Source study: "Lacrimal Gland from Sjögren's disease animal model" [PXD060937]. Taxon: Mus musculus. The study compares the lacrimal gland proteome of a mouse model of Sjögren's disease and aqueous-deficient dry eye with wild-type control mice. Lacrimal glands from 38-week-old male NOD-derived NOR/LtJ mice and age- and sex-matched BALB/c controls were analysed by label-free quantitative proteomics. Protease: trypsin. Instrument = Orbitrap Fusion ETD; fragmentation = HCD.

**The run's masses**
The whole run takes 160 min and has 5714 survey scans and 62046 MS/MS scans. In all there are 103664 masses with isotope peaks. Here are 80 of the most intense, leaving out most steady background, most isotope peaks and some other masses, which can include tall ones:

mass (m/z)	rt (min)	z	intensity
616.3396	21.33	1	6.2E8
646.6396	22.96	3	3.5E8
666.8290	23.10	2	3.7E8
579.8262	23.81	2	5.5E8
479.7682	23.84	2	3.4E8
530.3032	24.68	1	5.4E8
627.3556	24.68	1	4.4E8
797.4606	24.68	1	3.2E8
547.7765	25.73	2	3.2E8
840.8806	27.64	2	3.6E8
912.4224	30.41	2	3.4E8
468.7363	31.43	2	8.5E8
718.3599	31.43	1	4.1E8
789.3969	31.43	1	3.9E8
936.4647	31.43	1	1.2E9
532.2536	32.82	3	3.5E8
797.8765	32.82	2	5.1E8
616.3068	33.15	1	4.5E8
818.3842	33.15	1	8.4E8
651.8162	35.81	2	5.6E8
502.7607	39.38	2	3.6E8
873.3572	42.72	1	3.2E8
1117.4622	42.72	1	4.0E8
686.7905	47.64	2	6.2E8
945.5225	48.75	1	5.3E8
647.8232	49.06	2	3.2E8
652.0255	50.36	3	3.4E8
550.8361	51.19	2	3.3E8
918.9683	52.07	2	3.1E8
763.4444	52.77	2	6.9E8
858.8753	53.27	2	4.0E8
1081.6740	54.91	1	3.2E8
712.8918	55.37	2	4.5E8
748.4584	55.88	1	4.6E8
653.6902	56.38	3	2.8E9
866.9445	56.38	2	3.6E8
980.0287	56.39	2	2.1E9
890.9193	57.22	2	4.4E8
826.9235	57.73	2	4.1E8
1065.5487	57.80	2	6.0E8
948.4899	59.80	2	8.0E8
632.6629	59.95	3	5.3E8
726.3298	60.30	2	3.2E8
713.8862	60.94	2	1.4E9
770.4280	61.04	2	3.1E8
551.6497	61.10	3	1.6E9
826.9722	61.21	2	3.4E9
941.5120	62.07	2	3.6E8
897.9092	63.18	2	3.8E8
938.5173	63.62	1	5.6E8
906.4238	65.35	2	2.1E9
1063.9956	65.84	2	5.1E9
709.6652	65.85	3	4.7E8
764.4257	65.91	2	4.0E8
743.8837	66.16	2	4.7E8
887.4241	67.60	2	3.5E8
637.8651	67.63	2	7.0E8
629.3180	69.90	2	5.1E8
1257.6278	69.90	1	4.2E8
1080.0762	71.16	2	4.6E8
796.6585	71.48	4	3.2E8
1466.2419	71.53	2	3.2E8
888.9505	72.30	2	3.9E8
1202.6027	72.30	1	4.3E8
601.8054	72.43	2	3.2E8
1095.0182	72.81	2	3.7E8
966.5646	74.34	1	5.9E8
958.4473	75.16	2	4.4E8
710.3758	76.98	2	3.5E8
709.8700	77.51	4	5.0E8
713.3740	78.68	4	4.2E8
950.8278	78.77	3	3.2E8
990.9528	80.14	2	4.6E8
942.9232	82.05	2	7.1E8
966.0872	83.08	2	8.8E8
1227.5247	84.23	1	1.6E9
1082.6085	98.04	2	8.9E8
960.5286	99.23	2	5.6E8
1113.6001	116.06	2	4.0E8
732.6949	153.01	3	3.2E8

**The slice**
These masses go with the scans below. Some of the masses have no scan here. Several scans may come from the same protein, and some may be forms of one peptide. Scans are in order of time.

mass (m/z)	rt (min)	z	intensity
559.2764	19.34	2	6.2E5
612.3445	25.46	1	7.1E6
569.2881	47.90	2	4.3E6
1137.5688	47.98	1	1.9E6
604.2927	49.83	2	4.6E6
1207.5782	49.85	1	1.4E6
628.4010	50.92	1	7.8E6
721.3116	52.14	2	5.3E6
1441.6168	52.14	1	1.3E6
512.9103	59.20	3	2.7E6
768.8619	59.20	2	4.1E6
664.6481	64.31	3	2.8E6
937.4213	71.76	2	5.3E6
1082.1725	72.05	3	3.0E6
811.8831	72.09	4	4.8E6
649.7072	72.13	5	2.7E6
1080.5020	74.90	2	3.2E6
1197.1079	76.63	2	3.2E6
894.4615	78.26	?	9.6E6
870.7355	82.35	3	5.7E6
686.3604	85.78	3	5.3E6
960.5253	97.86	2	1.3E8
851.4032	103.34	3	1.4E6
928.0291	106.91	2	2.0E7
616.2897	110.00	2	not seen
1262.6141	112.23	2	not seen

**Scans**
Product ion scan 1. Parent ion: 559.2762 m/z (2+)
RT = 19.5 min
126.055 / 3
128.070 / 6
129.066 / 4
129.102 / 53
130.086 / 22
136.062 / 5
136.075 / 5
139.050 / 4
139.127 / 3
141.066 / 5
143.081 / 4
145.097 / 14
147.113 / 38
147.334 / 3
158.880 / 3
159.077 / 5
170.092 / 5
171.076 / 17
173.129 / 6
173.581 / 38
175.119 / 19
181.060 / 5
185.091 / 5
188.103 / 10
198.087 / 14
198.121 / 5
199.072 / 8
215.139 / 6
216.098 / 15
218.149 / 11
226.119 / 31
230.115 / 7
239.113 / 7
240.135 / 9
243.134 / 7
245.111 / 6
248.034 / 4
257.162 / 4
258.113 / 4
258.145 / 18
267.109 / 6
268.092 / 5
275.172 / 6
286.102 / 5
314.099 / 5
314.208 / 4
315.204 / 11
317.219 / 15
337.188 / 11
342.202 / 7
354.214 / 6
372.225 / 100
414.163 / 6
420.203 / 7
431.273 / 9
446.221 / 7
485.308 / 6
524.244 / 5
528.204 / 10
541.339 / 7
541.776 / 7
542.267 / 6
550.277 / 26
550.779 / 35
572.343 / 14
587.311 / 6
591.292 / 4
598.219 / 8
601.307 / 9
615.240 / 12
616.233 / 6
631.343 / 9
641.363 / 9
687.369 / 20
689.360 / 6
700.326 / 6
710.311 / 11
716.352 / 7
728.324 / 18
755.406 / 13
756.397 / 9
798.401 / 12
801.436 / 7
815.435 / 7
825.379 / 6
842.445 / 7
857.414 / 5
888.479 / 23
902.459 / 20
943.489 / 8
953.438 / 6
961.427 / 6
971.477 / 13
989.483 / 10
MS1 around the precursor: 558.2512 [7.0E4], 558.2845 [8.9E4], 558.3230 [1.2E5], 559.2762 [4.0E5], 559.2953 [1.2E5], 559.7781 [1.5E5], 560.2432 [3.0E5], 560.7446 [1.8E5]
Sequence: QSSQDSLPQK (99%)
Source protein: Alpha-mannosidase 2 (Man2a1, P27046)
Assigned peaks: 147.113 = y1 | 275.172 = y2 | 372.225 = y3 | 485.308 = y4 | 572.343 = y5 | 687.369 = y6 | 815.435 = y7 | 902.459 = y8 | 989.483 = y9 | 216.098 = b2 | 129.102 = y1-H2O | 130.086 = y1-NH3 | 257.162 = y2-H2O | 258.145 = y2-NH3 | 354.214 = y3-H2O | 798.401 = y7-NH3 | 971.477 = y9-H2O | 198.087 = b2-H2O | 199.072 = b2-NH3 | 286.102 = b3-NH3 | 414.163 = b4-NH3 | 528.204 = b5-H2O | 615.240 = b6-H2O | 728.324 = b7-H2O | 825.379 = b8-H2O | 953.438 = b9-H2O | 188.103 = a2 | 550.277 = precursor-H2O++ | 226.119 = internal-PQ | 550.779 = precursor-H2O++ M+1

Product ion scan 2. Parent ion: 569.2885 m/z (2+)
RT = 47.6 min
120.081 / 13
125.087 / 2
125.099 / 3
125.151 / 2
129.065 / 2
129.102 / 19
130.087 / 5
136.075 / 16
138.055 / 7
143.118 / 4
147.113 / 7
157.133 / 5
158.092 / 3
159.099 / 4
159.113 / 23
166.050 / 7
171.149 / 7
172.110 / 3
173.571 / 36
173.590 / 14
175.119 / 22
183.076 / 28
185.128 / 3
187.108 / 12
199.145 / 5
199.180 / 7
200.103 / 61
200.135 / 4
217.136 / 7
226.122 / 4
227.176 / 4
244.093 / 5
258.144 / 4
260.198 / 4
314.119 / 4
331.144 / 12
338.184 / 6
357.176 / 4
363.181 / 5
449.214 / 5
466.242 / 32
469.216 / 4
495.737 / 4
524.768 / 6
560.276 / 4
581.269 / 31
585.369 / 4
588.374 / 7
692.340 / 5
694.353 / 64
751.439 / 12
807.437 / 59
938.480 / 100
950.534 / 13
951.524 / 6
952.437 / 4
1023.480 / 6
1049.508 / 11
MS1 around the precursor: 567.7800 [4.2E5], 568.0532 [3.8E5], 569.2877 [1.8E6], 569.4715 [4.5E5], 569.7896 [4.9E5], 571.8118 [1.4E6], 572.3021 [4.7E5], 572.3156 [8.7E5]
Sequence: AQMLLDQYR (99%)
Source protein: Alpha-mannosidase 2 (Man2a1, P27046)
Assigned peaks: 175.119 = y1 | 338.184 = y2 | 466.242 = y3 | 581.269 = y4 | 694.353 = y5 | 807.437 = y6 | 938.480 = y7 | 200.103 = b2 | 331.144 = b3 | 158.092 = y1-NH3 | 449.214 = y3-NH3 | 1049.508 = y8-NH3 | 524.768 = y8-H2O++ | 183.076 = b2-NH3 | 314.119 = b3-NH3 | 172.110 = a2 | 199.180 = internal-LL-CO | 227.176 = internal-LL | 244.093 = internal-DQ | 357.176 = internal-LDQ | 136.075 = Imm-Y

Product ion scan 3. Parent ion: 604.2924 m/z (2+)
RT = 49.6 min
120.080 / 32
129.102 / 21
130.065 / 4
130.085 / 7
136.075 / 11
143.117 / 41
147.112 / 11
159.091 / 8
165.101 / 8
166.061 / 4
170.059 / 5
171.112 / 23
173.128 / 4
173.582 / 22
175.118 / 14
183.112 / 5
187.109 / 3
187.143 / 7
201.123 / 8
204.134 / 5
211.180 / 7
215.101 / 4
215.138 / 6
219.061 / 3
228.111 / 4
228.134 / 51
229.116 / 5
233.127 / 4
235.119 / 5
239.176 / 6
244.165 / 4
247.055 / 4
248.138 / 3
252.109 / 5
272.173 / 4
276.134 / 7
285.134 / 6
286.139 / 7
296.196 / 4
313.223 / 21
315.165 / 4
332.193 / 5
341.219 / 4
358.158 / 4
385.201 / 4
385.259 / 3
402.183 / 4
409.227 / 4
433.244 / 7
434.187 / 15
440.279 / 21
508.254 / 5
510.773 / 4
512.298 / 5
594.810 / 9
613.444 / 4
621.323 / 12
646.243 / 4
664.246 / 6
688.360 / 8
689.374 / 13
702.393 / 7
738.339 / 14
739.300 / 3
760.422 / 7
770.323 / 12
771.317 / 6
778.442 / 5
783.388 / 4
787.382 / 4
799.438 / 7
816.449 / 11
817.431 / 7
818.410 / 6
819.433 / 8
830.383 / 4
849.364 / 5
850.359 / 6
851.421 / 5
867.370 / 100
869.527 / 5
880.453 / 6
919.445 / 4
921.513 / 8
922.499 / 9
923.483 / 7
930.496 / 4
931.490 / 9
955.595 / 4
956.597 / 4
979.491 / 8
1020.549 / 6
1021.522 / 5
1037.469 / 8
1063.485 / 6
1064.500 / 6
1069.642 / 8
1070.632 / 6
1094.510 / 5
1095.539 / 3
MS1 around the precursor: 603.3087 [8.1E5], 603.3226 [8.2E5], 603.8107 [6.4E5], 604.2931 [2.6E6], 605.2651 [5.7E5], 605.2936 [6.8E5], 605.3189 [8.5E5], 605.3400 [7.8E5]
Sequence: GIGLPC[Methylthio]STTQGK (99%)
Source protein: Alpha-mannosidase 2 (Man2a1, P27046)
Assigned peaks: 147.112 = y1 | 204.134 = y2 | 332.193 = y3 | 433.244 = y4 | 621.323 = y6 | 770.323 = y7 | 867.370 = y8 | 434.187 = y8++ | 1037.469 = y10 | 171.112 = b2 | 228.134 = b3 | 341.219 = b4 | 129.102 = y1-H2O | 130.085 = y1-NH3 | 187.109 = y2-NH3 | 315.165 = y3-NH3 | 849.364 = y8-H2O | 143.117 = a2 | 313.223 = a4 | 664.246 = internal-PC[Methylthio]STTQ

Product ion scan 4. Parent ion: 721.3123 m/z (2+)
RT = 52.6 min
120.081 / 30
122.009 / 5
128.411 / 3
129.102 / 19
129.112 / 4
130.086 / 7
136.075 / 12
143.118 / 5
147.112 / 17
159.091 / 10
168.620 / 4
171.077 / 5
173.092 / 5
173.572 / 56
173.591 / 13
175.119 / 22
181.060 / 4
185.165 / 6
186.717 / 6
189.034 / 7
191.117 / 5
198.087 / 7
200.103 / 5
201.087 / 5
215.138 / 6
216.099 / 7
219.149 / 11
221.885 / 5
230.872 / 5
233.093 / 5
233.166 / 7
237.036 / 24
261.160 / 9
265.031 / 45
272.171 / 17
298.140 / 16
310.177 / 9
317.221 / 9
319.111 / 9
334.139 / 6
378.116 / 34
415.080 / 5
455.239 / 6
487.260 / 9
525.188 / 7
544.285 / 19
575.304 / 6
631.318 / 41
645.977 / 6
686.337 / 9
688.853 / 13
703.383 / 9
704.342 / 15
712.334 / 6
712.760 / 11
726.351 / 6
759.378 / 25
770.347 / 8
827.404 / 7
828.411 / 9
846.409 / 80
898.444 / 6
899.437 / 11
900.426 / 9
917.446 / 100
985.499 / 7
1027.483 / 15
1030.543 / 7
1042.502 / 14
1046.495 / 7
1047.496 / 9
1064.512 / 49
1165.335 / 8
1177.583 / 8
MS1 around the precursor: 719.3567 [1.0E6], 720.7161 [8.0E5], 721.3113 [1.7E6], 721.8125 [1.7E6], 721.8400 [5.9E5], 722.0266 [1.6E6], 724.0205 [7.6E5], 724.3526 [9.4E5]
Sequence: DC[Methylthio]LFASQSGSQPR (99%)
Source protein: Alpha-mannosidase 2 (Man2a1, P27046)
Assigned peaks: 175.119 = y1 | 272.171 = y2 | 487.260 = y4 | 544.285 = y5 | 631.318 = y6 | 759.378 = y7 | 846.409 = y8 | 917.446 = y9 | 1064.512 = y10 | 1177.583 = y11 | 265.031 = b2 | 378.116 = b3 | 525.188 = b4 | 899.437 = y9-H2O | 900.426 = y9-NH3 | 1046.495 = y10-H2O | 1047.496 = y10-NH3 | 237.036 = a2 | 198.087 = internal-SQ-H2O | 216.099 = internal-SQ | 233.166 = internal-LF-CO | 261.160 = internal-LF | 120.081 = Imm-F

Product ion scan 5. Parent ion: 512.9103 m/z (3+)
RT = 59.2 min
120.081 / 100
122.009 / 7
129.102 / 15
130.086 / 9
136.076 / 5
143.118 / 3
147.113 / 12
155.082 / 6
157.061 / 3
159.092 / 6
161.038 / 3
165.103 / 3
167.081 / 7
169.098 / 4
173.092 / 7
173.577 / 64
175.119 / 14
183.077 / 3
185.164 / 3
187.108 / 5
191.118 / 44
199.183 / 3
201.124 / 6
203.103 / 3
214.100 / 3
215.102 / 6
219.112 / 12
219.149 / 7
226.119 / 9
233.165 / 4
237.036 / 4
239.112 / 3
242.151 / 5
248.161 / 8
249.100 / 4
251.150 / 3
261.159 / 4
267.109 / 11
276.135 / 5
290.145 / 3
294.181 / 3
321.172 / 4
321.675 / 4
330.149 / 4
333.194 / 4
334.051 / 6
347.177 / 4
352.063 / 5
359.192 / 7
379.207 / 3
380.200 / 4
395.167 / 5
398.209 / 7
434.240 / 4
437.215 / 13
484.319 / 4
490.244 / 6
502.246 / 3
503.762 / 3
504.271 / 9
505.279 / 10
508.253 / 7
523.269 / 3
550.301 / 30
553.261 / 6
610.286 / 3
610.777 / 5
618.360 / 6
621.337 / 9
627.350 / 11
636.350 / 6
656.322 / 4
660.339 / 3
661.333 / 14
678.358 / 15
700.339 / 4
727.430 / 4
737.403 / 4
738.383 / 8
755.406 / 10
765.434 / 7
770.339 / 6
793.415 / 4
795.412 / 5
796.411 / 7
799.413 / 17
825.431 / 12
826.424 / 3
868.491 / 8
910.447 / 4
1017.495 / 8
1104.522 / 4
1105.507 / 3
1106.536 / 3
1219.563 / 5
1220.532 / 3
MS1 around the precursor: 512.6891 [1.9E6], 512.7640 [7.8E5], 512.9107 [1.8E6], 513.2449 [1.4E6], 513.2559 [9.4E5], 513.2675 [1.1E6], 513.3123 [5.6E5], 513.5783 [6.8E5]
Sequence: AFVDSC[Methylthio]LQLHETK (99%)
Source protein: Long-chain specific acyl-CoA dehydrogenase, mitochondrial (Acadl, P51174)
Assigned peaks: 147.113 = y1 | 248.161 = y2 | 627.350 = y5 | 755.406 = y6 | 868.491 = y7 | 1017.495 = y8 | 1104.522 = y9 | 1219.563 = y10 | 610.286 = y10++ | 219.112 = b2 | 129.102 = y1-H2O | 130.086 = y1-NH3 | 359.192 = y3-H2O | 737.403 = y6-H2O | 738.383 = y6-NH3 | 191.118 = a2 | 334.051 = internal-DSC[Methylthio]-H2O | 352.063 = internal-DSC[Methylthio] | 379.207 = internal-QLH | 508.253 = internal-QLHE | 120.081 = Imm-F

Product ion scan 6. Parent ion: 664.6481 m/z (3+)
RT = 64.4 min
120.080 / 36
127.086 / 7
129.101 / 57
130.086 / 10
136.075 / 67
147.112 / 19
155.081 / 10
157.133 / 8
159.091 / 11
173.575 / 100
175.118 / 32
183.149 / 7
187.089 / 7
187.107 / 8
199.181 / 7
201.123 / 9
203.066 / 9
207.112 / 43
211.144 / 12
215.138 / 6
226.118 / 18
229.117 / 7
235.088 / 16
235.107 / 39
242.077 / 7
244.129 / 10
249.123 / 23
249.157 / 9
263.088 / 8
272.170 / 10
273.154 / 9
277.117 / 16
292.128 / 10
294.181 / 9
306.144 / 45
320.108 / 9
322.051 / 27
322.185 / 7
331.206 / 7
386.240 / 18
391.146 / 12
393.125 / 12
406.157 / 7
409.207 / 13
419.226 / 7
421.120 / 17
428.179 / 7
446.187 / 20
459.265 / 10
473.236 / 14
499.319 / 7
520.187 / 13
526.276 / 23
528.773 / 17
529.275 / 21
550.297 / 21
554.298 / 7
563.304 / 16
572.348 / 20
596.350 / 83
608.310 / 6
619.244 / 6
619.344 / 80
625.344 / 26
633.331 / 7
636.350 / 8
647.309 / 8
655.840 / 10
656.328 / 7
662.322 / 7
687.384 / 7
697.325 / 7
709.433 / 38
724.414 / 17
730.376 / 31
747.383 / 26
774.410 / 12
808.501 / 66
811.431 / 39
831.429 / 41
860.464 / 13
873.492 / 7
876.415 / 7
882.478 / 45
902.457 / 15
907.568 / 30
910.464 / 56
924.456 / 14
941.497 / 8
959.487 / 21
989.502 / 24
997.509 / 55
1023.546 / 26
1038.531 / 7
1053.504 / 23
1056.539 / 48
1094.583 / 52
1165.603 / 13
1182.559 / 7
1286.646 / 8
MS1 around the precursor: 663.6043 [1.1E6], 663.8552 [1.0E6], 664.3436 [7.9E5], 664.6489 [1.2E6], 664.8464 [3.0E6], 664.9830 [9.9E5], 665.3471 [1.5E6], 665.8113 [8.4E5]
Sequence: C[Methylthio]IGAIAMTEPGAGSDLQGVR (90%)
Source protein: Long-chain specific acyl-CoA dehydrogenase, mitochondrial (Acadl, P51174)
Assigned peaks: 175.118 = y1 | 331.206 = y3 | 459.265 = y4 | 572.348 = y5 | 687.384 = y6 | 774.410 = y7 | 831.429 = y8 | 902.457 = y9 | 959.487 = y10 | 1056.539 = y11 | 528.773 = y11++ | 1286.646 = y13 | 263.088 = b2 | 320.108 = b3 | 391.146 = b4 | 1038.531 = y11-H2O | 529.275 = y11++ M+1
Probable second peptide in the scan: FEELNM[Oxidation]DLFR, 2+, precursor 665.31. Ions: 277.117 = b2 | 322.185 = y2 | 406.157 = b3 | 550.297 = y4 | 924.456 = y7 | 1053.504 = y8

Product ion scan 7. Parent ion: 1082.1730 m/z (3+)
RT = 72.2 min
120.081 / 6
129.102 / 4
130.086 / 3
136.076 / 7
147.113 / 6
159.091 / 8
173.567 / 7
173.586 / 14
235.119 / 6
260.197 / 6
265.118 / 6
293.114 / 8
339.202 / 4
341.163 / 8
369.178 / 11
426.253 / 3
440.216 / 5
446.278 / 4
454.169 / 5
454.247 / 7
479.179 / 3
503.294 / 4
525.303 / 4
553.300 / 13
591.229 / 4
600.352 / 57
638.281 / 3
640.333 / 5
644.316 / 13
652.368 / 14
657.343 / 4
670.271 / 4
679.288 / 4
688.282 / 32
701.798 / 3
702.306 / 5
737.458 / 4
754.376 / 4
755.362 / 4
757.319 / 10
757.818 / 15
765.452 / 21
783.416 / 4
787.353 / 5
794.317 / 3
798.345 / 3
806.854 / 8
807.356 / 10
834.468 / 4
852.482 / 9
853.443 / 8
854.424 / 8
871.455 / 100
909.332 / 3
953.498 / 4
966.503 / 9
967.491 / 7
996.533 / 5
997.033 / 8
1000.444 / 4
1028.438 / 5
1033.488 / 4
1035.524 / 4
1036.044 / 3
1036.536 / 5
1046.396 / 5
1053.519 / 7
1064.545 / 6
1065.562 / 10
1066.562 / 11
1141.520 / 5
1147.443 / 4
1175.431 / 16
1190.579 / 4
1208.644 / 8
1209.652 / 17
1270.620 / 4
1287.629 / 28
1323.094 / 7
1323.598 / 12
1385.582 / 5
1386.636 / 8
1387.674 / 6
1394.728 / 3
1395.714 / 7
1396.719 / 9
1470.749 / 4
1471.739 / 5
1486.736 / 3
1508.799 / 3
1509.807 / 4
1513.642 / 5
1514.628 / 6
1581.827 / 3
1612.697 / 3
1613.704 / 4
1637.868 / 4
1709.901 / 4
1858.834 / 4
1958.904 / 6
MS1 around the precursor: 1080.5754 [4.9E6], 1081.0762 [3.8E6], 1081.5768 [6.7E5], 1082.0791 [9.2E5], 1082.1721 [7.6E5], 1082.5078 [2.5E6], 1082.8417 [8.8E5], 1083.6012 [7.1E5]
Sequence: YEADEWDHEPLQVFVVPHSHNDPGWLK (99%)
Source protein: Alpha-mannosidase 2 (Man2a1, P27046)
Assigned peaks: 147.113 = y1 | 260.197 = y2 | 446.278 = y3 | 503.294 = y4 | 600.352 = y5 | 1053.519 = y9 | 1190.579 = y10 | 1287.629 = y11 | 644.316 = y11++ | 293.114 = b2 | 479.179 = b4 | 909.332 = b7 | 1046.396 = b8 | 1175.431 = b9 | 1385.582 = b11 | 1513.642 = b12 | 757.319 = b12++ | 1612.697 = b13 | 806.854 = b13++ | 1858.834 = b15 | 1323.094 = b22++ | 129.102 = y1-H2O | 130.086 = y1-NH3 | 798.345 = b13-NH3++ | 265.118 = a2 | 1147.443 = a9 | 339.202 = internal-PLQ | 341.163 = internal-PGW | 454.169 = internal-SHND | 454.247 = internal-PGWL | 688.282 = internal-PHSHND | 120.081 = Imm-F | 136.076 = Imm-Y | 159.091 = Imm-W | 757.818 = b12++ M+1 | 807.356 = b13++ M+1 | 1323.598 = b22++ M+1 | 1613.704 = b13 M+1

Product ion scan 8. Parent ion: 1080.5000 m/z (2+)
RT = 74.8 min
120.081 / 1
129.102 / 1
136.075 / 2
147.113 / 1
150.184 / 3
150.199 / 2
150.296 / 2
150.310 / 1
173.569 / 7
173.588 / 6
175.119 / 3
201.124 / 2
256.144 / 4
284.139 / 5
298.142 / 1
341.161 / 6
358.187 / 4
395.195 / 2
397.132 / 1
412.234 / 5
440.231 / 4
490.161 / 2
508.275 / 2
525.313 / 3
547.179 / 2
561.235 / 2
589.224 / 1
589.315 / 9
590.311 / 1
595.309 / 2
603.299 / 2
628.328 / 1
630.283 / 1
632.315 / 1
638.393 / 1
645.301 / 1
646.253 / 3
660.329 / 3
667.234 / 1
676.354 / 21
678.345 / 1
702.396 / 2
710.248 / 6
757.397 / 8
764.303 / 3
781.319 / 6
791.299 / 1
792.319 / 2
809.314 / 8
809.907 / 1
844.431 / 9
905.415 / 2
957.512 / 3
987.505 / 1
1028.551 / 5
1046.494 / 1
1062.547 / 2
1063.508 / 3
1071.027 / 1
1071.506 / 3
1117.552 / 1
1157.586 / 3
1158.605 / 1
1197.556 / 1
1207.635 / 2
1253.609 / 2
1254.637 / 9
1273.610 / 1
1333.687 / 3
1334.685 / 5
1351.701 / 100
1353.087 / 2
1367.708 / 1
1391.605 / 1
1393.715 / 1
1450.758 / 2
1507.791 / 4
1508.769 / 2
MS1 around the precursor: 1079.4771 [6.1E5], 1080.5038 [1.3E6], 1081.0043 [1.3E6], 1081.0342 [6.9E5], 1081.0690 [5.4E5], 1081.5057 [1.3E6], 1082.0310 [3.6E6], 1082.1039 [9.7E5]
Sequence: YGC[Methylthio]PWGVPPEAISPGNVQSR (99%)
Source protein: Alpha-mannosidase 2 (Man2a1, P27046)
Assigned peaks: 175.119 = y1 | 757.397 = y7 | 844.431 = y8 | 957.512 = y9 | 1028.551 = y10 | 1157.586 = y11 | 1254.637 = y12 | 1351.701 = y13 | 676.354 = y13++ | 1450.758 = y14 | 1507.791 = y15 | 710.248 = b6 | 809.314 = b7 | 1333.687 = y13-H2O | 1334.685 = y13-NH3 | 791.299 = b7-H2O | 781.319 = a7 | 1071.506 = precursor-H2O++ | 201.124 = internal-IS | 256.144 = internal-PW-CO | 284.139 = internal-PW | 298.142 = internal-PEA | 341.161 = internal-PWG | 395.195 = internal-PPEA | 440.231 = internal-PWGV | 490.161 = internal-GC[Methylthio]PW | 508.275 = internal-PPEAI | 595.309 = internal-PPEAIS | 136.075 = Imm-Y

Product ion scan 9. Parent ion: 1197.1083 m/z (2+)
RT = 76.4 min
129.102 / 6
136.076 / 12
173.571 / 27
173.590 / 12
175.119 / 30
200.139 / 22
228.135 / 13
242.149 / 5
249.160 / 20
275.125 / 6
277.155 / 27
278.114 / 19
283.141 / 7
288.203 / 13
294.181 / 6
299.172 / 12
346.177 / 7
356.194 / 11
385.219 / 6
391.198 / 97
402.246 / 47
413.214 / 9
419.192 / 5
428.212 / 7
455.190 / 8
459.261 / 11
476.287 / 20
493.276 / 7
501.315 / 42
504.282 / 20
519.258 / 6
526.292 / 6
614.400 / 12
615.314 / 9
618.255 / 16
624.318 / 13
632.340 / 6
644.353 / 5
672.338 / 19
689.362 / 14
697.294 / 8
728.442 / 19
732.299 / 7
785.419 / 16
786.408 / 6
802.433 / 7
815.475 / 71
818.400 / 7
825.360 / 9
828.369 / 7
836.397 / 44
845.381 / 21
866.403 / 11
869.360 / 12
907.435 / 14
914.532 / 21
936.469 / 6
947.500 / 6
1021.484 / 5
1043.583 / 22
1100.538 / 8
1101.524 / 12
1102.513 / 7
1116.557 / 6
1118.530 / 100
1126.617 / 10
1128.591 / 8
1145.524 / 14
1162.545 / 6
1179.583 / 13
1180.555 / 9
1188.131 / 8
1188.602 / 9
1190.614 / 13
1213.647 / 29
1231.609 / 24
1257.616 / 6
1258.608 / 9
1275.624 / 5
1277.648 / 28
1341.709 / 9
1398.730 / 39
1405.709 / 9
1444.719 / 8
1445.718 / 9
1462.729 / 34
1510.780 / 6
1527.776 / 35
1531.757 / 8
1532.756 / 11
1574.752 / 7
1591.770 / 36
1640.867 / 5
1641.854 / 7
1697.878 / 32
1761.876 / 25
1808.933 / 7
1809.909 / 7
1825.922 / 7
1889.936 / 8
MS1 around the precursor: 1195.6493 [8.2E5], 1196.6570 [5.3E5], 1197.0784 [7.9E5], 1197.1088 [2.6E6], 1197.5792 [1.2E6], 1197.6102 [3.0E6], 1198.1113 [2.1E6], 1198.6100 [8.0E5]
Sequence: LYNIQGIEGQSM[Oxidation]EVSNIVNIR (99%)
Source protein: Alpha-mannosidase 2 (Man2a1, P27046)
Assigned peaks: 175.119 = y1 | 288.203 = y2 | 402.246 = y3 | 501.315 = y4 | 614.400 = y5 | 728.442 = y6 | 815.475 = y7 | 914.532 = y8 | 1043.583 = y9 | 1190.614 = y10 | 1277.648 = y11 | 1405.709 = y12 | 1462.729 = y13 | 1591.770 = y14 | 1761.876 = y16 | 1889.936 = y17 | 277.155 = b2 | 391.198 = b3 | 504.282 = b4 | 632.340 = b5 | 689.362 = b6 | 1116.557 = b10 | 385.219 = y3-NH3 | 1126.617 = y10-CH4SO | 1213.647 = y11-CH4SO | 1341.709 = y12-CH4SO | 1398.730 = y13-CH4SO | 1444.719 = y13-H2O | 1445.718 = y13-NH3 | 1527.776 = y14-CH4SO | 1574.752 = y14-NH3 | 1640.867 = y15-CH4SO | 1697.878 = y16-CH4SO | 936.469 = y17-H2O++ | 615.314 = b5-NH3 | 672.338 = b6-NH3 | 785.419 = b7-NH3 | 249.160 = a2 | 476.287 = a4 | 1188.602 = precursor-NH3++ | 200.139 = internal-NI-CO | 228.135 = internal-NI | 242.149 = internal-IQ | 278.114 = internal-YN | 299.172 = internal-IQG | 356.194 = internal-NIQ | 413.214 = internal-NIQG | 428.212 = internal-QGIE | 519.258 = internal-YNIQ | 136.076 = Imm-Y
Probable second peptide in the scan: QTAGNYNLSNVLPNAPDMAQFK, 2+, precursor 1197.08. Ions: 294.181 = y2 | 493.276 = y4 | 624.318 = y5 | 836.397 = y7 | 907.435 = y8 | 1118.530 = y10 | 1162.545 = b11 | 1231.609 = y11 | 1275.624 = b12 | 1531.757 = y14

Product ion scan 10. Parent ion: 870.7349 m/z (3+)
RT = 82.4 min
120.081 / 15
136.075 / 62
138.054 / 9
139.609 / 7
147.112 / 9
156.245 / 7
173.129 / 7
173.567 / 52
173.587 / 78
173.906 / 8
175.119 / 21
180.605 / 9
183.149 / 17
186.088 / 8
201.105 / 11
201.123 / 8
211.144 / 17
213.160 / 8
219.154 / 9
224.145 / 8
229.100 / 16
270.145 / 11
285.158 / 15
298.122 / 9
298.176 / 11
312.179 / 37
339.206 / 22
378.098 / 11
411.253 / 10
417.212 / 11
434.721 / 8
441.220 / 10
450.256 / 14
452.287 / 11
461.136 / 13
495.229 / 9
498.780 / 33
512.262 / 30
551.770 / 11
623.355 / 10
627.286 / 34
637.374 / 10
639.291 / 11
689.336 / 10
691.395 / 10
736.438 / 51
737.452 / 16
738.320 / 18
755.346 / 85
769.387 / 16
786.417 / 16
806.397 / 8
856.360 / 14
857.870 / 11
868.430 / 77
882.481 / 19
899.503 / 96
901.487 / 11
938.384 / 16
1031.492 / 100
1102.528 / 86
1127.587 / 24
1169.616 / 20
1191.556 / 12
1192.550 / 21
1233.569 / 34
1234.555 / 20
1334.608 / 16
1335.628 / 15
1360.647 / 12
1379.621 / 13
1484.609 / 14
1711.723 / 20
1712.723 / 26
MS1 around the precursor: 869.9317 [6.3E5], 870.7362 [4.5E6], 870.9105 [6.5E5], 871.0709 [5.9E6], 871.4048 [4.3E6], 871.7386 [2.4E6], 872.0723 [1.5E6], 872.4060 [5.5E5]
Sequence: LPLQANVYPMC[Methylthio]TMAYIQDAEHR (99%)
Source protein: Alpha-mannosidase 2 (Man2a1, P27046)
Assigned peaks: 175.119 = y1 | 312.179 = y2 | 441.220 = y3 | 512.262 = y4 | 627.286 = y5 | 755.346 = y6 | 868.430 = y7 | 434.721 = y7++ | 1031.492 = y8 | 1102.528 = y9 | 551.770 = y9++ | 1233.569 = y10 | 1334.608 = y11 | 1711.723 = y14 | 856.360 = y14++ | 211.144 = b2 | 452.287 = b4 | 637.374 = b6 | 736.438 = b7 | 899.503 = b8 | 1127.587 = b10 | 495.229 = y4-NH3 | 738.320 = y6-NH3 | 882.481 = b8-NH3 | 183.149 = a2 | 186.088 = internal-AN | 201.105 = internal-PM-CO | 229.100 = internal-PM | 285.158 = internal-ANV | 339.206 = internal-PLQ | 378.098 = internal-PMC[Methylthio] | 623.355 = internal-PLQANV | 136.075 = Imm-Y | 1712.723 = y14 M+1

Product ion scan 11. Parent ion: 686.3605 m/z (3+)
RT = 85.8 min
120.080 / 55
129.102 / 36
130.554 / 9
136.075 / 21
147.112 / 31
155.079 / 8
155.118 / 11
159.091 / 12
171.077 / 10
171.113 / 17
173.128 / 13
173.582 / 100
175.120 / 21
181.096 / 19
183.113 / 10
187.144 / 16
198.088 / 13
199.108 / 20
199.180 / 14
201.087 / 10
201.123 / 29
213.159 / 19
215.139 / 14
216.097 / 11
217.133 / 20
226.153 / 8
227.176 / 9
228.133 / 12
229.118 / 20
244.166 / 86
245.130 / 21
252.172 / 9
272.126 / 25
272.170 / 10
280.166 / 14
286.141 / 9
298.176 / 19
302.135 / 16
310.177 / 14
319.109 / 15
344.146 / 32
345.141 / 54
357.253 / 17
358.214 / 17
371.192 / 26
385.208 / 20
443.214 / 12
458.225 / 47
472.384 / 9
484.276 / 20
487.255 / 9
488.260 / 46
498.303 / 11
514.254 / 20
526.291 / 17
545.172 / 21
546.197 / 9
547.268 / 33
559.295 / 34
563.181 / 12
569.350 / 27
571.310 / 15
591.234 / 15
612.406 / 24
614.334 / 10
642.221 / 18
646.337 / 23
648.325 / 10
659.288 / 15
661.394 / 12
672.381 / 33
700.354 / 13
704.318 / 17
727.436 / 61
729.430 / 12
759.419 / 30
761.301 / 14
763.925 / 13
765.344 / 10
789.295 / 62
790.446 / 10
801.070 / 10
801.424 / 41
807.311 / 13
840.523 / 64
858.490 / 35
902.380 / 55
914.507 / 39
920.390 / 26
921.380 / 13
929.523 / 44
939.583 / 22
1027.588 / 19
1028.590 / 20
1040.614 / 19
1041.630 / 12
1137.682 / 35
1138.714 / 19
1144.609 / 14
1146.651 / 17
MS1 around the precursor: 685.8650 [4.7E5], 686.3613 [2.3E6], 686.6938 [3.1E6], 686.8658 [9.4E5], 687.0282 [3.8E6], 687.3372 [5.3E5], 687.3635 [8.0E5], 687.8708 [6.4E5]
Sequence: none found

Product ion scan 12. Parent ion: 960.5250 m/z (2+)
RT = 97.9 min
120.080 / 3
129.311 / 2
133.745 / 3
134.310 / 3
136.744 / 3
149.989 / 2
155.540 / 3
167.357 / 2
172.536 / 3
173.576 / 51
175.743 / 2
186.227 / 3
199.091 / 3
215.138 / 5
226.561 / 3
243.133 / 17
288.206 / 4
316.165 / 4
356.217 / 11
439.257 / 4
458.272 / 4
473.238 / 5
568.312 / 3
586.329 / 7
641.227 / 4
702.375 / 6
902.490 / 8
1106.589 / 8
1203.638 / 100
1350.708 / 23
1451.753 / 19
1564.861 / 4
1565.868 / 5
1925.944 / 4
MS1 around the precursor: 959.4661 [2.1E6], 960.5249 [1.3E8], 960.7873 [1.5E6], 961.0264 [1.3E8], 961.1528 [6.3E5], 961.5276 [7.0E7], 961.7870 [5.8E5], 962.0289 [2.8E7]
Sequence: unknown

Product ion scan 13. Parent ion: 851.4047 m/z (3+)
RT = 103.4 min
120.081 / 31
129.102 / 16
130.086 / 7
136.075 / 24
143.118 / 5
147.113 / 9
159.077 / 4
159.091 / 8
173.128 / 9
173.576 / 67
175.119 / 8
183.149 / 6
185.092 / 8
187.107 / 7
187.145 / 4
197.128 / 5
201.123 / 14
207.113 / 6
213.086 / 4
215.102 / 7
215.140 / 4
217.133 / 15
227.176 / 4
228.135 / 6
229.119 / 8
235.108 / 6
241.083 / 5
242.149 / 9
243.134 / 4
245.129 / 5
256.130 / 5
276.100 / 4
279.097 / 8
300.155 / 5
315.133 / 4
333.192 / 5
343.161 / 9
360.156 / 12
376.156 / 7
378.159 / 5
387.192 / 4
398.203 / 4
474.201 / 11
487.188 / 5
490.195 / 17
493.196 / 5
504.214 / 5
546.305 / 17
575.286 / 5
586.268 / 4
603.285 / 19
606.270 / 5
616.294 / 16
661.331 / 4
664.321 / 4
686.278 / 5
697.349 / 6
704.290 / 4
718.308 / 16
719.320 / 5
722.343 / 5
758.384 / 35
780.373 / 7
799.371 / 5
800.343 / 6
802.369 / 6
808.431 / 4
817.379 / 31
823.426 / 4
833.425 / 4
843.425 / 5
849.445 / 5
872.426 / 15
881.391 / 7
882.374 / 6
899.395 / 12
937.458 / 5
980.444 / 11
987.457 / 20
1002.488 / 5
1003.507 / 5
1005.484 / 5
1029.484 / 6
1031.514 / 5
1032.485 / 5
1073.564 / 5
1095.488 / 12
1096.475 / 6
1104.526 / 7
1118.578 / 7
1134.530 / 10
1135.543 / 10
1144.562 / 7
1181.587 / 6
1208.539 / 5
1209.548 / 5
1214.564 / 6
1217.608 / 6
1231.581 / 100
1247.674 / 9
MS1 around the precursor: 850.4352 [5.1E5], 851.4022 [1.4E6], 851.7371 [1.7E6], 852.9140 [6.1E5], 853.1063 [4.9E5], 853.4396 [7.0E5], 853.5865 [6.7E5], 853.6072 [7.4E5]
Sequence: DVQM[Oxidation]LDVYDLIPFDNPDGGVWK (99%)
Source protein: Alpha-mannosidase 2 (Man2a1, P27046)
Assigned peaks: 147.113 = y1 | 333.192 = y2 | 546.305 = y5 | 661.331 = y6 | 758.384 = y7 | 872.426 = y8 | 987.457 = y9 | 1134.530 = y10 | 1231.581 = y11 | 616.294 = y11++ | 215.102 = b2 | 343.161 = b3 | 490.195 = b4 | 603.285 = b5 | 718.308 = b6 | 817.379 = b7 | 980.444 = b8 | 1208.539 = b10 | 129.102 = y1-H2O | 130.086 = y1-NH3 | 1214.564 = y11-NH3 | 664.321 = y12-NH3++ | 799.371 = b7-H2O | 800.343 = b7-NH3 | 187.107 = a2 | 575.286 = a5 | 185.092 = internal-PD-CO | 201.123 = internal-LD-CO | 213.086 = internal-PD | 217.133 = internal-PF-CO | 227.176 = internal-LI | 228.135 = internal-VQ | 229.119 = internal-LD | 245.129 = internal-PF | 276.100 = internal-QM[Oxidation] | 279.097 = internal-YD | 360.156 = internal-PFD | 376.156 = internal-M[Oxidation]LD | 474.201 = internal-PFDN | 493.196 = internal-DVYD | 504.214 = internal-QM[Oxidation]LD | 686.278 = internal-PFDNPD | 120.081 = Imm-F | 136.075 = Imm-Y | 159.091 = Imm-W | 1135.543 = y10 M+1 | 1209.548 = b10 M+1

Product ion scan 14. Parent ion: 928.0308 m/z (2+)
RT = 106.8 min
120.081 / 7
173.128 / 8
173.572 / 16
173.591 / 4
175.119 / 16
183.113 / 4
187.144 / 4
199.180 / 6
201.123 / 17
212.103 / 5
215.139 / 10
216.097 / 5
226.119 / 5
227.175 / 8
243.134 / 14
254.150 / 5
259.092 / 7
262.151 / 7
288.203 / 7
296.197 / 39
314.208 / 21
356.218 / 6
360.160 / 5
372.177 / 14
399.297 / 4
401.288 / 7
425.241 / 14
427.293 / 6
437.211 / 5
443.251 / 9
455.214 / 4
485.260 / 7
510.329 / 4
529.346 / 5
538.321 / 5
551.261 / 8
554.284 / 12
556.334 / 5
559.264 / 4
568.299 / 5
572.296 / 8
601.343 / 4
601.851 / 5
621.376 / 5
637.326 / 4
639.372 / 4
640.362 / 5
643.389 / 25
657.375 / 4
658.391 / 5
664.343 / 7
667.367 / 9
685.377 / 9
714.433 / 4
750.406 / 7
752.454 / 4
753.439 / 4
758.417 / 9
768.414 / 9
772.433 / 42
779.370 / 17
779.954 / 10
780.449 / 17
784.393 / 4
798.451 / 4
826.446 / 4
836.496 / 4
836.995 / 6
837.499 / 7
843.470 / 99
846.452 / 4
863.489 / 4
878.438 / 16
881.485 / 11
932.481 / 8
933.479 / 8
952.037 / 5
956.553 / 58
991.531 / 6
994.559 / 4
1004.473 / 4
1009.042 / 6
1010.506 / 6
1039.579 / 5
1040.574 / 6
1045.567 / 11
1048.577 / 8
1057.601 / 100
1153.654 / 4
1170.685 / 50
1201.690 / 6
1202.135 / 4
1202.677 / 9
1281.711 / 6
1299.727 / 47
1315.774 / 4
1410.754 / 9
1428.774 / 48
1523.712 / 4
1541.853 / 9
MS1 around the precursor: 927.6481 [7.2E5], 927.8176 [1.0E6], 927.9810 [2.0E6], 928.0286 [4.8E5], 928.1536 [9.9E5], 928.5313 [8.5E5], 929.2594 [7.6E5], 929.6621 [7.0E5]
Sequence: LSLLEELTLAENQLLR (99%)
Source protein: Mimecan (Ogn, Q62000)
Assigned peaks: 175.119 = y1 | 288.203 = y2 | 401.288 = y3 | 529.346 = y4 | 643.389 = y5 | 772.433 = y6 | 843.470 = y7 | 956.553 = y8 | 1057.601 = y9 | 1170.685 = y10 | 1299.727 = y11 | 1428.774 = y12 | 1541.853 = y13 | 201.123 = b2 | 314.208 = b3 | 427.293 = b4 | 556.334 = b5 | 685.377 = b6 | 826.446 = y7-NH3 | 1040.574 = y9-NH3 | 1153.654 = y10-NH3 | 1281.711 = y11-H2O | 1410.754 = y12-H2O | 183.113 = b2-H2O | 296.197 = b3-H2O | 538.321 = b5-H2O | 667.367 = b6-H2O | 780.449 = b7-H2O | 173.128 = a2 | 399.297 = a4 | 187.144 = internal-LT-CO | 199.180 = internal-LL-CO | 215.139 = internal-LT | 227.175 = internal-LL | 243.134 = internal-LE | 259.092 = internal-EE | 356.218 = internal-LLE | 372.177 = internal-LEE | 443.251 = internal-SLLE | 485.260 = internal-LLEE

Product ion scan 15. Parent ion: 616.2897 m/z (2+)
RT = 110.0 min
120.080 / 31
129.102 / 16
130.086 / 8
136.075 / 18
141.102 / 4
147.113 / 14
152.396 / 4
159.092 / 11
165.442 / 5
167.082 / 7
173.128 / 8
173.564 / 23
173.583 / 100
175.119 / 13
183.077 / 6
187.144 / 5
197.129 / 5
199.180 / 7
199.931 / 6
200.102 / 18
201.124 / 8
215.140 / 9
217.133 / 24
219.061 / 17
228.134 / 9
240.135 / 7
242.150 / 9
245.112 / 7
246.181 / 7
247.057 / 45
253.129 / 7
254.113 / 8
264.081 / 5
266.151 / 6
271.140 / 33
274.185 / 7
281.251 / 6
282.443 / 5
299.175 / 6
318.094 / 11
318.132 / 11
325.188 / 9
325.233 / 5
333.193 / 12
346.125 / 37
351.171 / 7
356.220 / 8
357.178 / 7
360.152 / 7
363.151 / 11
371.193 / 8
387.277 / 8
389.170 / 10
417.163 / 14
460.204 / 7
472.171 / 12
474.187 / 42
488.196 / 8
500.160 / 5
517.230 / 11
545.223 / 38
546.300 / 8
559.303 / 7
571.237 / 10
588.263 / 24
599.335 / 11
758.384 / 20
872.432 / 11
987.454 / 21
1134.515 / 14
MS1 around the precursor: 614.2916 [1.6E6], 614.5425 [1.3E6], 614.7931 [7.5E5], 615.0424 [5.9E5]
Relative to scan 13, the neutral mass is about 1320.63 Da lighter. Shared peaks include that scan's y1, y2, y5, y7, y8, y9 and y10.
Sequence: PFDNPDGGVWK (95%)
Source protein: Alpha-mannosidase 2 (Man2a1, P27046)
Assigned peaks: 147.113 = y1 | 333.193 = y2 | 546.300 = y5 | 758.384 = y7 | 872.432 = y8 | 987.454 = y9 | 1134.515 = y10 | 360.152 = b3 | 129.102 = y1-H2O | 130.086 = y1-NH3 | 217.133 = a2 | 120.080 = Imm-F | 159.092 = Imm-W

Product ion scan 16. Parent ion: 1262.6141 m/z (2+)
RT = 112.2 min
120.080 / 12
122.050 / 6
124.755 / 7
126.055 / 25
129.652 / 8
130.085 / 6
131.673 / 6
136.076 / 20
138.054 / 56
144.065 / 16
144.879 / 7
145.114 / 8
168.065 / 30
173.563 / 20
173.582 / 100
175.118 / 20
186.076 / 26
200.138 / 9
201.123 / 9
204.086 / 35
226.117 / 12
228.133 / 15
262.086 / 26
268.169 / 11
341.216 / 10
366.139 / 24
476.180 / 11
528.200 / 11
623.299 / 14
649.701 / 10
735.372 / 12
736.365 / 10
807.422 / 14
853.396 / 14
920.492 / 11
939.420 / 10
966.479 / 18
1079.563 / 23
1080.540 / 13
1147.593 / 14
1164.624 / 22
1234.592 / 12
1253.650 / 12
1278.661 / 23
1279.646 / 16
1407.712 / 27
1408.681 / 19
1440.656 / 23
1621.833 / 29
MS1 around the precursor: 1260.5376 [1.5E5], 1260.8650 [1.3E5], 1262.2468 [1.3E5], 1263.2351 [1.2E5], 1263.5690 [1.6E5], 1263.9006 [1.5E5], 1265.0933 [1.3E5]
Sequence: NM[Oxidation]VDAGDAITIENPFLAIWFDR (99%)
Source protein: Alpha-mannosidase 2 (Man2a1, P27046)
Assigned peaks: 175.118 = y1 | 623.299 = y4 | 736.365 = y5 | 807.422 = y6 | 920.492 = y7 | 1164.624 = y9 | 1278.661 = y10 | 1407.712 = y11 | 1621.833 = y13 | 262.086 = b2 | 476.180 = b4 | 1147.593 = y9-NH3 | 1440.656 = b14-NH3 | 120.080 = Imm-F

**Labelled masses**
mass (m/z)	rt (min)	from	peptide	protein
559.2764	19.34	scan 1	QSSQDSLPQK	Man2a1
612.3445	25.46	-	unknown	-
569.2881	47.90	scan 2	AQMLLDQYR	Man2a1
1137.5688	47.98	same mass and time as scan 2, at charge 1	AQMLLDQYR	Man2a1
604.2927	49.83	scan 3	GIGLPC[Methylthio]STTQGK	Man2a1
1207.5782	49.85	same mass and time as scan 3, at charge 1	GIGLPC[Methylthio]STTQGK	Man2a1
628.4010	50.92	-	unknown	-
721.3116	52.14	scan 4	DC[Methylthio]LFASQSGSQPR	Man2a1
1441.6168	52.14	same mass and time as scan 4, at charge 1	DC[Methylthio]LFASQSGSQPR	Man2a1
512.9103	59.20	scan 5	AFVDSC[Methylthio]LQLHETK	Acadl
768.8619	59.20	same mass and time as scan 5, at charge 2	AFVDSC[Methylthio]LQLHETK	Acadl
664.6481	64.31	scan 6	C[Methylthio]IGAIAMTEPGAGSDLQGVR	Acadl
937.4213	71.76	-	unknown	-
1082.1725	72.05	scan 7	YEADEWDHEPLQVFVVPHSHNDPGWLK	Man2a1
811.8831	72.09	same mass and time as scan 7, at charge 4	YEADEWDHEPLQVFVVPHSHNDPGWLK	Man2a1
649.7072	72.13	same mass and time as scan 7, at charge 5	YEADEWDHEPLQVFVVPHSHNDPGWLK	Man2a1
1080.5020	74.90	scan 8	YGC[Methylthio]PWGVPPEAISPGNVQSR	Man2a1
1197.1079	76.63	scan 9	LYNIQGIEGQSM[Oxidation]EVSNIVNIR	Man2a1
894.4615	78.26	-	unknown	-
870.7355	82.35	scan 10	LPLQANVYPMC[Methylthio]TMAYIQDAEHR	Man2a1
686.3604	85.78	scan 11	unknown	-
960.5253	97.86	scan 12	unknown	-
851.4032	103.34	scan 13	DVQM[Oxidation]LDVYDLIPFDNPDGGVWK	Man2a1
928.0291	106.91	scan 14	LSLLEELTLAENQLLR	Ogn
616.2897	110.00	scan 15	PFDNPDGGVWK	Man2a1
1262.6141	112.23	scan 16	NM[Oxidation]VDAGDAITIENPFLAIWFDR	Man2a1

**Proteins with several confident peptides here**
- Scans 1, 2, 3, 4, 7, 8, 9, 10, 13, 15 and 16: 11 peptides of Alpha-mannosidase 2 (Man2a1, P27046). These scans cover residues 114-148, 155-181, 379-407, 628-637, 751-772, 852-872, 911-932 and 1087-1098 of its 1150 residues.
- Scans 5 and 6: 2 peptides of Long-chain specific acyl-CoA dehydrogenase, mitochondrial (Acadl, P51174). These scans cover residues 166-185 and 346-358 of its 430 residues.